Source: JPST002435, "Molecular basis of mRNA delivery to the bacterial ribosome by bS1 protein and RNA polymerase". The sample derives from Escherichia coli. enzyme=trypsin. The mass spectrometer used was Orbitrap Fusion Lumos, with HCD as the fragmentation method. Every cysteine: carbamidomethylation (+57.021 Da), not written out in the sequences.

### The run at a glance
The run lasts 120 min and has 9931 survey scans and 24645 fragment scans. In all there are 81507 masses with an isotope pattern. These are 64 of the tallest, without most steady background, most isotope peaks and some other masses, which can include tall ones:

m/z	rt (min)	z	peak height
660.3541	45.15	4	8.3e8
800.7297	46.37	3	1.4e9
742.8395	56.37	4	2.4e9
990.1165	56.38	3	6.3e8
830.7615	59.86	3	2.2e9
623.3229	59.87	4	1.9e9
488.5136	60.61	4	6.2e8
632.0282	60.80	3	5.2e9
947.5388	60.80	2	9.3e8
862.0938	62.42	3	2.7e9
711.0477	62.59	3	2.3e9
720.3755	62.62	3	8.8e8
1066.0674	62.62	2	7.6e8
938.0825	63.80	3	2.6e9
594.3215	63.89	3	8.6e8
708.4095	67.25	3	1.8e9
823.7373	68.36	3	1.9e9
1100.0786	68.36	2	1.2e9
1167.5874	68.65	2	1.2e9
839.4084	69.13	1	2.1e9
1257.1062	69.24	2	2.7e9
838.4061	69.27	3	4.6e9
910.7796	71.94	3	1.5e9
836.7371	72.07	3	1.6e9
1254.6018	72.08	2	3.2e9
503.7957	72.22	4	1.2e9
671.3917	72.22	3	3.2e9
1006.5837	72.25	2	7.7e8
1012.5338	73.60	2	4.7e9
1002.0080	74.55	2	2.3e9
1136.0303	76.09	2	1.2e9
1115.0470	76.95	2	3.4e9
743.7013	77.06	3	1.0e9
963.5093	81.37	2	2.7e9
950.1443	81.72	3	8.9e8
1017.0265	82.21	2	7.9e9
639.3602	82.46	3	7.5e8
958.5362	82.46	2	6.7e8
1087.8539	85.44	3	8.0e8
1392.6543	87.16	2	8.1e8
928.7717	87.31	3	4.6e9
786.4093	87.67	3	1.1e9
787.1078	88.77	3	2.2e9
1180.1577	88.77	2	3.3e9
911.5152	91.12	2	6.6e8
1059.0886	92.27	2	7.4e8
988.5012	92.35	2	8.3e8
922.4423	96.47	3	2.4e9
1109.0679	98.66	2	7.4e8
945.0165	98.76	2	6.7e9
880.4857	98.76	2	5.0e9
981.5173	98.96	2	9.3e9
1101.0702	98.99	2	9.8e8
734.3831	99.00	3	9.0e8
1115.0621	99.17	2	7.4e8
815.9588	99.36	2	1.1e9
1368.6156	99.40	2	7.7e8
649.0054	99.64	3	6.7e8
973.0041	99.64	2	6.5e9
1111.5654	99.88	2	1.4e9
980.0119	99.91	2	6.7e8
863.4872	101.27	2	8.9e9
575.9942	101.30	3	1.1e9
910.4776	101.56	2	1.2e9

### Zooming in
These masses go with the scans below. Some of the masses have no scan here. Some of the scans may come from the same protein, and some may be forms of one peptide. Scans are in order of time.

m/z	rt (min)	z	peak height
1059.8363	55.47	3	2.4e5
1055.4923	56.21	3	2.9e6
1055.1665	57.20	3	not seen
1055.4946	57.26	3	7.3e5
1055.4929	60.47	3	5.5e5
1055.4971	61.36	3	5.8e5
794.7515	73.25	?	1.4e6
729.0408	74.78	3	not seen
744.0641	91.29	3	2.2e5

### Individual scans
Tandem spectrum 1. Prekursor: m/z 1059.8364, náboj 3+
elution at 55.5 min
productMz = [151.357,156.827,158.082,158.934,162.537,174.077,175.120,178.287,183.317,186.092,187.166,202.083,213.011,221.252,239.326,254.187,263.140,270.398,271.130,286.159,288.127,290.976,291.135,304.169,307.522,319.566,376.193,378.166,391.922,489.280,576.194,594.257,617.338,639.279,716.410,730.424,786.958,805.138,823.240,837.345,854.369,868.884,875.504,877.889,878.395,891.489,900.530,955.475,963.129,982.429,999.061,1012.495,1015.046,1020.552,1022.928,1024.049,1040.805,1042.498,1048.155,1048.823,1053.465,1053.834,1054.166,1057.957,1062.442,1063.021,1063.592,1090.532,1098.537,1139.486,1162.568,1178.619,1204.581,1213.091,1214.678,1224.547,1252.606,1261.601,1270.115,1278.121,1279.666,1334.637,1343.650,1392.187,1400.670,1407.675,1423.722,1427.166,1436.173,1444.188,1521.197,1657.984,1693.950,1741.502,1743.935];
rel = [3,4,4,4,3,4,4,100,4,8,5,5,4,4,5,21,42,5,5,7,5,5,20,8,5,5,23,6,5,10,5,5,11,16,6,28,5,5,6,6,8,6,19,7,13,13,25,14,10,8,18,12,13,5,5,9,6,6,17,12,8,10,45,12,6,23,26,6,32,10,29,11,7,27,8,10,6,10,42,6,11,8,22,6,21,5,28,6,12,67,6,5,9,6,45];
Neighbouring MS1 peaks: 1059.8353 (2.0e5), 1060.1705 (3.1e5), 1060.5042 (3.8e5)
Matched peaks: y1+ = 175.120; y3+ = 376.193; y4+ = 489.280; y5+ = 617.338; y6+ = 730.424; y8+ = 900.530; y9+ = 1063.592; y10+ = 1178.619; y11+ = 1279.666; y13+ = 1423.722; y17++ = 955.475; y18++ = 1012.495; y19++ = 1063.021; y20++ = 1098.537; y21++ = 1162.568; y22++ = 1213.091; y23++ = 1270.115; y24++ = 1343.650; y25++ = 1400.670; y26++ = 1444.188; y26+++ = 963.129; b2+ = 291.135; b3+ = 378.166; b5+ = 639.279; b7+ = 854.369; b8+ = 982.429; b9+ = 1053.465; b15++ = 877.889; b19++ = 1057.957; b20++ = 1139.486; b22++ = 1224.547; y22-NH3++ = 1204.581; y23-NH3++ = 1261.601; y24-H2O++ = 1334.637; b7-NH3+ = 837.345; b15-H2O++ = 868.884; a2+ = 263.140; parent-H2O+++ = 1053.834; parent-NH3+++ = 1054.166; internal SN = 202.083; b15++ 13C = 878.395
ID: FE(me)SNFNTQATNRNTDGSTDYGILQINSR (90%)

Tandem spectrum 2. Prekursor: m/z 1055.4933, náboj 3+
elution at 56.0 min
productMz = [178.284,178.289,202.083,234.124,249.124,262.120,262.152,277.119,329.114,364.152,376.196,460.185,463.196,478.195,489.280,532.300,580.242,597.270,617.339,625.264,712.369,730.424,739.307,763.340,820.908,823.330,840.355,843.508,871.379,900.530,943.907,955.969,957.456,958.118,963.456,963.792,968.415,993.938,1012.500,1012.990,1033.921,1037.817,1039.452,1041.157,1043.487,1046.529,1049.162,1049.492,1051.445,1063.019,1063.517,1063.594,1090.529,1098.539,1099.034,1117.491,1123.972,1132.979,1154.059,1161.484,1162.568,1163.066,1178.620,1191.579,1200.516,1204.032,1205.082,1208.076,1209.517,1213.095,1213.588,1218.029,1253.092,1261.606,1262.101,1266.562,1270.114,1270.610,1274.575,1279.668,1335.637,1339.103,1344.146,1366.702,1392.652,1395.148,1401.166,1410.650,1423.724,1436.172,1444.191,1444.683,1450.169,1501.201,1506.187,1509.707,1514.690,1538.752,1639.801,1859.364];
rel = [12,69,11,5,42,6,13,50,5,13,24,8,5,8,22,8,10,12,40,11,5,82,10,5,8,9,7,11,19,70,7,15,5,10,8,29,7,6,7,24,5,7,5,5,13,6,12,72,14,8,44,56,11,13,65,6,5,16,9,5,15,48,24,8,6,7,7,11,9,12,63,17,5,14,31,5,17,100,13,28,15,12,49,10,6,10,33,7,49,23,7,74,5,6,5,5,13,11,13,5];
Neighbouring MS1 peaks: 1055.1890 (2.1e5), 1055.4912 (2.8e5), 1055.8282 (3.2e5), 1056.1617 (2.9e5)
Against scan 1, this peptide measures about 13.03 Da lighter. Recurring here: scan 1's y4+, y5+, y6+, y8+, y9+, y10+, y11+ and y13+. Moved by the same mass, divided by the ion's charge: scan 1's b15++ to 871.379, b19++ to 1051.445, b20++ to 1132.979, b22++ to 1218.029.
Matched peaks: y2+ = 262.152; y3+ = 376.196; y4+ = 489.280; y5+ = 617.339; y6+ = 730.424; y7+ = 843.508; y8+ = 900.530; y9+ = 1063.594; y9++ = 532.300; y10+ = 1178.620; y11+ = 1279.668; y12+ = 1366.702; y13+ = 1423.724; y13++ = 712.369; y14+ = 1538.752; y15+ = 1639.801; y17++ = 955.969; y18++ = 1012.990; y19++ = 1063.517; y20++ = 1099.034; y21++ = 1163.066; y22++ = 1213.588; y23++ = 1270.610; y24++ = 1344.146; y25++ = 1401.166; y26++ = 1444.683; y26+++ = 963.456; b2+ = 277.119; b3+ = 364.152; b4+ = 478.195; b5+ = 625.264; b6+ = 739.307; b7+ = 840.355; b8+ = 968.415; b9+ = 1039.452; b12+ = 1410.650; b13++ = 763.340; b15++ = 871.379; b18++ = 993.938; b19++ = 1051.445; b20++ = 1132.979; b21++ = 1161.484; b22++ = 1218.029; b23++ = 1274.575; b25++ = 1395.148; y20-NH3++ = 1090.529; y21-H2O++ = 1154.059; y22-NH3++ = 1205.082; y23-H2O++ = 1261.606; y23-NH3++ = 1262.101; y24-NH3++ = 1335.637; y26-NH3++ = 1436.172; b4-H2O+ = 460.185; b7-NH3+ = 823.330; b20-H2O++ = 1123.972; b22-NH3++ = 1209.517; a2+ = 249.124; a5+ = 597.270; parent-H2O+++ = 1049.492; internal SN = 202.083; internal NF-CO = 234.124; internal NF = 262.120; internal SNFN = 463.196
ID: FESNFNTQATNRN(deam)TDGSTDYGILQINSR (85%)

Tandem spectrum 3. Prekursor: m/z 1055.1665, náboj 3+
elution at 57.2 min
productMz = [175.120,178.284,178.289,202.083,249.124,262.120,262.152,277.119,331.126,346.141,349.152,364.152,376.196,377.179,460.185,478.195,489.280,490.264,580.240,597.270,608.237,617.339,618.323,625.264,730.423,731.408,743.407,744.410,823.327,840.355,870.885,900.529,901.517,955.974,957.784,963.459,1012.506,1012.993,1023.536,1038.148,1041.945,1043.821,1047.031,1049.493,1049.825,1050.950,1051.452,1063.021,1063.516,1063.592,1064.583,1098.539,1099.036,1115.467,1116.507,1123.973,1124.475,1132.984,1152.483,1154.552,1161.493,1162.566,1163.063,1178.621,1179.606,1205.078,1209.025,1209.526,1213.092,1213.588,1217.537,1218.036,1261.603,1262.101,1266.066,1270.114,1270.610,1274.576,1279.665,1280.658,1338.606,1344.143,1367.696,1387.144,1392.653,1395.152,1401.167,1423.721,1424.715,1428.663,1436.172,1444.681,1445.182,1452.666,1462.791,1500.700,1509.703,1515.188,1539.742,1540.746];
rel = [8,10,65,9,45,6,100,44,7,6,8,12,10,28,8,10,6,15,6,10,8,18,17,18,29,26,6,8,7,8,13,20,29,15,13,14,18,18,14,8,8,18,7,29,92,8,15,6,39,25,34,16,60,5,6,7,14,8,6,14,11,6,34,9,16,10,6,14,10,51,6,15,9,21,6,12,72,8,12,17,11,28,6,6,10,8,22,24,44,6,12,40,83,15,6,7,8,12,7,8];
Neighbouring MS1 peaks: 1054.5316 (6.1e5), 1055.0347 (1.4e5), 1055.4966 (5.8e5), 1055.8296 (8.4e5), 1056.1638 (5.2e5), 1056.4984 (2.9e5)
Against scan 2, the neutral mass is about 0.98 Da lighter. Recurring here: scan 2's y4+, y5+, y6+, y8+, y9+, y10+, y11+ and y13+. Shifted by that mass, divided by the ion's charge: scan 2's b15++ to 870.885, b19++ to 1050.950, b22++ to 1217.537, y18++ to 1012.506, y19++ to 1063.021.
Matched peaks: y1+ = 175.120; y2+ = 262.152; y3+ = 376.196; y4+ = 489.280; y5+ = 617.339; y6+ = 730.423; y8+ = 900.529; y9+ = 1063.592; y10+ = 1178.621; y11+ = 1279.665; y13+ = 1423.721; y18++ = 1012.506; y19++ = 1063.021; y20++ = 1098.539; y21++ = 1162.566; y22++ = 1213.092; y23++ = 1270.114; b2+ = 277.119; b3+ = 364.152; b4+ = 478.195; b5+ = 625.264; b7+ = 840.355; b15++ = 870.885; b19++ = 1050.950; b22++ = 1217.537; y23-NH3++ = 1261.603; b3-H2O+ = 346.141; b4-H2O+ = 460.185; b5-NH3+ = 608.237; b7-NH3+ = 823.327; b19-H2O++ = 1041.945; b20-NH3++ = 1123.973; b21-NH3++ = 1152.483; b22-NH3++ = 1209.025; a2+ = 249.124; a5+ = 597.270; parent-NH3+++ = 1049.493; internal ESN = 331.126; internal SNF = 349.152; parent-NH3+++ 13C = 1049.825; b19++ 13C = 1051.452; b20-NH3++ 13C = 1124.475; b22-NH3++ 13C = 1209.526; b22++ 13C = 1218.036; y23-NH3++ 13C = 1262.101; y11+ 13C = 1280.658
ID: FESNFNTQATNRNTDGSTDYGILQINSR (99%)

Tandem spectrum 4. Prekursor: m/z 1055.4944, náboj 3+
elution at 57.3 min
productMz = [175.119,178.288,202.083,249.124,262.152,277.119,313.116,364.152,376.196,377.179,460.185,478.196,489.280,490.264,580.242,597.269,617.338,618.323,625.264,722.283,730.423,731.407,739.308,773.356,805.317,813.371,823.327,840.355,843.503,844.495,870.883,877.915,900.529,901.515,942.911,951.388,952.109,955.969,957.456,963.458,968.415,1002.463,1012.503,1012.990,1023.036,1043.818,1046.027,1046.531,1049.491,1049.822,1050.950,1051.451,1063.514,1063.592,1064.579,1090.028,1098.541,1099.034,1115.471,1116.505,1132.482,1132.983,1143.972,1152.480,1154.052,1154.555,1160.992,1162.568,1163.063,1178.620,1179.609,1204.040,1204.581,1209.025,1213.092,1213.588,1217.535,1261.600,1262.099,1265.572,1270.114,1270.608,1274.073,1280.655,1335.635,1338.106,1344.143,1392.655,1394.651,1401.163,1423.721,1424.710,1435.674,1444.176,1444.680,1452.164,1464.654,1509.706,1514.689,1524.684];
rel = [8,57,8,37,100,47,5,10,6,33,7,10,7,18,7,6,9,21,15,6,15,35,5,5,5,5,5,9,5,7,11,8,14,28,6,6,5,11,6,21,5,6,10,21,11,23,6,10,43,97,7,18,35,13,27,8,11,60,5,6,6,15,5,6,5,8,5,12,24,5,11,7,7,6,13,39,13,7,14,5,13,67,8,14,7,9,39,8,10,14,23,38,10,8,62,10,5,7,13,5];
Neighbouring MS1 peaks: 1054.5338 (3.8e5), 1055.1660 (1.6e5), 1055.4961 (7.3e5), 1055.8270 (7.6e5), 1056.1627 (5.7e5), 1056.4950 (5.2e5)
Same precursor as scan 2. A modification may sit on another residue here, which would move the fragments between the two sites. The peaks in common include that scan's y20++, y21++, y22++, y23++, y24++, y25++, y26++ and y26+++.
Matched peaks: y1+ = 175.119; y2+ = 262.152; y3+ = 377.179; y4+ = 490.264; y5+ = 618.323; y6+ = 731.407; y7+ = 844.495; y8+ = 901.515; y9+ = 1064.579; y10+ = 1179.609; y11+ = 1280.655; y13+ = 1424.710; y16++ = 877.915; y17++ = 955.969; y18++ = 1012.990; y19++ = 1063.514; y20++ = 1099.034; y21++ = 1163.063; y22++ = 1213.588; y23++ = 1270.608; y24++ = 1344.143; y25++ = 1401.163; y26++ = 1444.680; y26+++ = 963.458; b2+ = 277.119; b3+ = 364.152; b4+ = 478.196; b5+ = 625.264; b6+ = 739.308; b7+ = 840.355; b8+ = 968.415; b13+ = 1524.684; b14++ = 813.371; b15++ = 870.883; b17++ = 942.911; b19++ = 1050.950; b20++ = 1132.482; b21++ = 1160.992; b22++ = 1217.535; b23++ = 1274.073; b24++ = 1338.106; b25++ = 1394.651; b26++ = 1452.164; y10-NH3+ = 1162.568; y20-H2O++ = 1090.028; y21-H2O++ = 1154.052; y21-NH3++ = 1154.555; y22-H2O++ = 1204.581; y23-H2O++ = 1261.600; y23-NH3++ = 1262.099; y24-NH3++ = 1335.635; y26-H2O++ = 1435.674; b4-H2O+ = 460.185; b6-NH3+ = 722.283; b7-NH3+ = 823.327; b8-NH3+ = 951.388; b21-NH3++ = 1152.480; b22-NH3++ = 1209.025; b23-NH3++ = 1265.572; a2+ = 249.124; a5+ = 597.269; parent-H2O+++ = 1049.491; parent-NH3+++ = 1049.822; internal SN = 202.083; b20++ 13C = 1132.983
ID: FESNFNTQATNRNTDGSTDYGILQIN(deam)SR (98%)

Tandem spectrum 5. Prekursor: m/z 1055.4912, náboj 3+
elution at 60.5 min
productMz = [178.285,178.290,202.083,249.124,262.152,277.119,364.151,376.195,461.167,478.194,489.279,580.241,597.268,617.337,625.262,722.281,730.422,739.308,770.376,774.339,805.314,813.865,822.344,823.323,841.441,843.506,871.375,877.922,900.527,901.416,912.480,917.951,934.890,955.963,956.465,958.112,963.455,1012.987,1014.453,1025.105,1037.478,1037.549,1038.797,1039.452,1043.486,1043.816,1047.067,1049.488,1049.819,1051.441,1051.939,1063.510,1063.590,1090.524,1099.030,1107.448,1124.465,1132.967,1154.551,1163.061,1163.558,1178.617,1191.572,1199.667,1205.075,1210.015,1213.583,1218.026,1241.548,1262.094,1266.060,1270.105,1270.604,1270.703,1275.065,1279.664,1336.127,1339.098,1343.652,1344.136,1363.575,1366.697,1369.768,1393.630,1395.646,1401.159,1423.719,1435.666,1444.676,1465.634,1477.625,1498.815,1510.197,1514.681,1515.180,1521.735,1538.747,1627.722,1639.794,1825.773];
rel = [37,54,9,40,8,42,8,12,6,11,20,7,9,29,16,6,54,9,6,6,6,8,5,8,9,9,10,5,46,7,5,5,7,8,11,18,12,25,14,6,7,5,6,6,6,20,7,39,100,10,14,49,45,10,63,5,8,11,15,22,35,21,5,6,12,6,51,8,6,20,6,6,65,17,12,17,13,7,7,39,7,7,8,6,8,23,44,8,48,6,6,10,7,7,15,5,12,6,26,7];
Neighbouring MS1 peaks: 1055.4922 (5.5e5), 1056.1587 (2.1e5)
The same precursor as scan 2, but 5 min later. Shared peaks include that scan's y20++, y21++, y22++, y23++, y24++, y25++, y26++ and y26+++.
Matched peaks: y2+ = 262.152; y3+ = 376.195; y4+ = 489.279; y5+ = 617.337; y6+ = 730.422; y7+ = 843.506; y8+ = 900.527; y9+ = 1063.590; y10+ = 1178.617; y11+ = 1279.664; y12+ = 1366.697; y13+ = 1423.719; y14+ = 1538.747; y15+ = 1639.794; y16++ = 877.922; y17++ = 955.963; y18++ = 1012.987; y19++ = 1063.510; y20++ = 1099.030; y21++ = 1163.061; y22++ = 1213.583; y23++ = 1270.604; y24++ = 1344.136; y25++ = 1401.159; y26++ = 1444.676; y26+++ = 963.455; b2+ = 277.119; b3+ = 364.151; b4+ = 478.194; b5+ = 625.262; b6+ = 739.308; b9+ = 1039.452; b14++ = 813.865; b15++ = 871.375; b19++ = 1051.441; b20++ = 1132.967; b22++ = 1218.026; y20-NH3++ = 1090.524; y21-NH3++ = 1154.551; y22-NH3++ = 1205.075; y23-NH3++ = 1262.094; y26-H2O++ = 1435.666; b4-NH3+ = 461.167; b6-NH3+ = 722.281; b7-H2O+ = 822.344; b7-NH3+ = 823.323; b17-NH3++ = 934.890; b20-NH3++ = 1124.465; b23-NH3++ = 1266.060; a2+ = 249.124; a5+ = 597.268; parent-H2O+++ = 1049.488; parent-NH3+++ = 1049.819; internal SN = 202.083; y17++ 13C = 956.465; b19++ 13C = 1051.939; y21++ 13C = 1163.558
ID: FESNFNTQATNRN(deam)TDGSTDYGILQINSR (80%) or FESNFNTQATN(deam)RNTDGSTDYGILQINSR (15%)

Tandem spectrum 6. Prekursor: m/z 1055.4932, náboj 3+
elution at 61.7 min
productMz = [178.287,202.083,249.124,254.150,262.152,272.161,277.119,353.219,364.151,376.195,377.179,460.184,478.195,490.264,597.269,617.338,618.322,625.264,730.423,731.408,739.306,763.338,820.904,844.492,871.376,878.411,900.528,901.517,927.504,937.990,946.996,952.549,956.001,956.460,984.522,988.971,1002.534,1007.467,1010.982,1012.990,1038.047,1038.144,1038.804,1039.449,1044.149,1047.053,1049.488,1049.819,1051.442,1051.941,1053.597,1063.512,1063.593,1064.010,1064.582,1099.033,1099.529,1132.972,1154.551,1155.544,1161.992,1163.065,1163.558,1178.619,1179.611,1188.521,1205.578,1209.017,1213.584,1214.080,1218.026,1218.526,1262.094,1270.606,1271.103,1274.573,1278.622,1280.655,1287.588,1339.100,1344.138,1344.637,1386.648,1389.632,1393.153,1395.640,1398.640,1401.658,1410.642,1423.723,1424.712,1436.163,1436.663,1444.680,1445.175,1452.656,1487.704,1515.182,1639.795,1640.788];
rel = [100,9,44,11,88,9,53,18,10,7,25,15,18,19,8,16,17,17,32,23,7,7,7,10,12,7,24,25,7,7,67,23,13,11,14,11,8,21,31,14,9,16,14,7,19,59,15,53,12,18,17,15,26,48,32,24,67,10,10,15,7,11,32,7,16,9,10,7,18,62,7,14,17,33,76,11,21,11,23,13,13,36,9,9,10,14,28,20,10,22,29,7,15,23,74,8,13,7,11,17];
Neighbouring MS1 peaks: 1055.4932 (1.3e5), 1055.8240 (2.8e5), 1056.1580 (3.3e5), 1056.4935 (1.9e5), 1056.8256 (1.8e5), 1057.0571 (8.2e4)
The same precursor as scan 2, but 6 min later. A modification may sit on another residue here, which would move the fragments between the two sites. Recurring here: that scan's y18++, y19++, y20++, y21++, y22++, y23++, y24++ and y26++.
Matched peaks: y2+ = 262.152; y3+ = 377.179; y4+ = 490.264; y5+ = 618.322; y6+ = 731.408; y7+ = 844.492; y8+ = 901.517; y9+ = 1064.582; y10+ = 1179.611; y11+ = 1280.655; y13+ = 1424.712; y15+ = 1640.788; y18++ = 1012.990; y19++ = 1063.512; y20++ = 1099.033; y21++ = 1163.065; y22++ = 1213.584; y23++ = 1270.606; y24++ = 1344.138; y26++ = 1444.680; b2+ = 277.119; b3+ = 364.151; b4+ = 478.195; b5+ = 625.264; b6+ = 739.306; b9+ = 1039.449; b12+ = 1410.642; y21-NH3++ = 1154.551; y23-NH3++ = 1262.094; y26-NH3++ = 1436.163; b4-H2O+ = 460.184; b22-NH3++ = 1209.017; a2+ = 249.124; a5+ = 597.269; parent-H2O+++ = 1049.488; parent-NH3+++ = 1049.819; y23++ 13C = 1271.103; y24++ 13C = 1344.637; y26-NH3++ 13C = 1436.663; y26++ 13C = 1445.175
ID: FESNFNTQATNRNTDGSTDYGILQIN(deam)SR (55%) or FESNFNTQATNRN(deam)TDGSTDYGILQINSR (35%) or FESNFNTQATN(deam)RNTDGSTDYGILQINSR (5%)

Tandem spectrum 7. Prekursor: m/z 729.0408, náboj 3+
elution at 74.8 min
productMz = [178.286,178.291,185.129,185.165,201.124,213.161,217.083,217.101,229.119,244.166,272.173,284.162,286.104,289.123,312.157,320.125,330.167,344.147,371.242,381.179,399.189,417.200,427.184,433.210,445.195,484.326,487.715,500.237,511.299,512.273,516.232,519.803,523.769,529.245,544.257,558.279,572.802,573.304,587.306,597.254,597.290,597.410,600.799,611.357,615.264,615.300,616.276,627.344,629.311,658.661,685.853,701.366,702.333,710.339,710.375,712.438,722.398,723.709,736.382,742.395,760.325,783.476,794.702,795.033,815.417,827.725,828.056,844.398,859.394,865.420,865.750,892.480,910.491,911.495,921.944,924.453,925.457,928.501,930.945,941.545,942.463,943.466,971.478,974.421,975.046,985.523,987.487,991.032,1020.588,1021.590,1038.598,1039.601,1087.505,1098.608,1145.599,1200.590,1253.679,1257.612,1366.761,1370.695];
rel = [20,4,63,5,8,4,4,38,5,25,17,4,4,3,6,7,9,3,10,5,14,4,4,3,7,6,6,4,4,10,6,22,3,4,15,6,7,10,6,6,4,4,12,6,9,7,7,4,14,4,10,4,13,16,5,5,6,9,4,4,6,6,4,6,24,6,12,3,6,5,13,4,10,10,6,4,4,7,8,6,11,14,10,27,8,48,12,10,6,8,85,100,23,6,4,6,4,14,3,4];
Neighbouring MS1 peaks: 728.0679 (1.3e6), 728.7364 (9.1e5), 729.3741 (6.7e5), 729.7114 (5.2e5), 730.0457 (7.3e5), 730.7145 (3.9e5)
Matched peaks: y2+ = 244.166; y5+ = 587.306; y6+ = 702.333; y7+ = 815.417; y8+ = 928.501; y9+ = 985.523; y10+ = 1098.608; b7+ = 760.325; b8+ = 859.394; b9+ = 974.421; b9++ = 487.715; b10+ = 1087.505; b10++ = 544.257; b11+ = 1200.590; b11++ = 600.799; b12+ = 1257.612; b12++ = 629.311; b13+ = 1370.695; b13++ = 685.853; b14++ = 742.395; b17++ = 921.944; b18++ = 971.478; y8-H2O+ = 910.491; internal DVP = 312.157; internal EDV = 344.147; y8-H2O+ 13C = 911.495
ID: RSEESNGVDLLGIIDEDVPK (99%)

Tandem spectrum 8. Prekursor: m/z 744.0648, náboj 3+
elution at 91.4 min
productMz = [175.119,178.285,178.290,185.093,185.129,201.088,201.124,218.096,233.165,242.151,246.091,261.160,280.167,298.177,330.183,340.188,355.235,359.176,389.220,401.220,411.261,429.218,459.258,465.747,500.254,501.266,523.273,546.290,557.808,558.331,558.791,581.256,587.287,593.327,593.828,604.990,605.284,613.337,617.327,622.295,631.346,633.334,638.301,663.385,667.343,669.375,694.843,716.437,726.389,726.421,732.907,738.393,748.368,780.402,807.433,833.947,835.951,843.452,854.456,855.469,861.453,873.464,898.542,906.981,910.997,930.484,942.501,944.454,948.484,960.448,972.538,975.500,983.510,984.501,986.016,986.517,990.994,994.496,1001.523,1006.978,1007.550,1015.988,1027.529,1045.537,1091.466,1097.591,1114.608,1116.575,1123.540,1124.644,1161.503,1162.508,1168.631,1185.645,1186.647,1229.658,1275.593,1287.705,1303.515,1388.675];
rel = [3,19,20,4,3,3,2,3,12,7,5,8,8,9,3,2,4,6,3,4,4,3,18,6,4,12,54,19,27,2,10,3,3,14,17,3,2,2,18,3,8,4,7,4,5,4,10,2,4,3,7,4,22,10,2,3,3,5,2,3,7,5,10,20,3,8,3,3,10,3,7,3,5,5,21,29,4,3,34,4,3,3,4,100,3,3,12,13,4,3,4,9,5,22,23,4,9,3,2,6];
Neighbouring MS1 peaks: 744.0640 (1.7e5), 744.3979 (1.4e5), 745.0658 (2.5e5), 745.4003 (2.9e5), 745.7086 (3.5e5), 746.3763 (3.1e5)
Matched peaks: y4+ = 459.258; y5+ = 546.290; y6+ = 617.327; y7+ = 748.368; y8+ = 861.453; y9+ = 948.484; y10+ = 1045.537; y10++ = 523.273; y11+ = 1116.575; y11++ = 558.791; y12+ = 1229.658; b2+ = 242.151; b3+ = 355.235; b5+ = 669.375; b6+ = 726.389; b7+ = 873.464; b8+ = 930.484; b9+ = 1001.523; b10+ = 1114.608; b11+ = 1185.645; y10-H2O+ = 1027.529; y19-H2O++ = 986.016; b9-H2O+ = 983.510; b9-NH3+ = 984.501; b10-NH3+ = 1097.591; parent-NH3+++ = 738.393; internal PS = 185.093; internal AL = 185.129; internal SL = 201.124; internal PSL-H2O = 280.167; internal PSL = 298.177; internal FGAL = 389.220; internal PSLM = 429.218; internal PSLMA = 500.254; internal PSLMAS = 587.287; y19-H2O++ 13C = 986.517; b11+ 13C = 1186.647
ID: QLIWQGFGALAPSLMASPSQK (98%)

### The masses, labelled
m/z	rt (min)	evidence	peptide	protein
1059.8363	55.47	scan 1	FE(me)SNFNTQATNRNTDGSTDYGILQINSR	LYZ of Gallus gallus, a contaminant
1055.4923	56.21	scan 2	FESNFNTQATNRN(deam)TDGSTDYGILQINSR	LYZ of Gallus gallus, a contaminant
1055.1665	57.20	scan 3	FESNFNTQATNRNTDGSTDYGILQINSR	LYZ of Gallus gallus, a contaminant
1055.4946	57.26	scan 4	FESNFNTQATNRNTDGSTDYGILQIN(deam)SR	LYZ of Gallus gallus, a contaminant
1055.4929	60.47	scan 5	FESNFNTQATNRN(deam)TDGSTDYGILQINSR (site uncertain)	LYZ of Gallus gallus, a contaminant
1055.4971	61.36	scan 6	FESNFNTQATNRNTDGSTDYGILQIN(deam)SR (site uncertain)	LYZ of Gallus gallus, a contaminant
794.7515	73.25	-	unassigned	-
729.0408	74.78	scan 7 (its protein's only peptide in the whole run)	RSEESNGVDLLGIIDEDVPK	hisH (rests on one peptide)
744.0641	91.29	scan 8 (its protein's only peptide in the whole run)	QLIWQGFGALAPSLMASPSQK	paaX (rests on one peptide)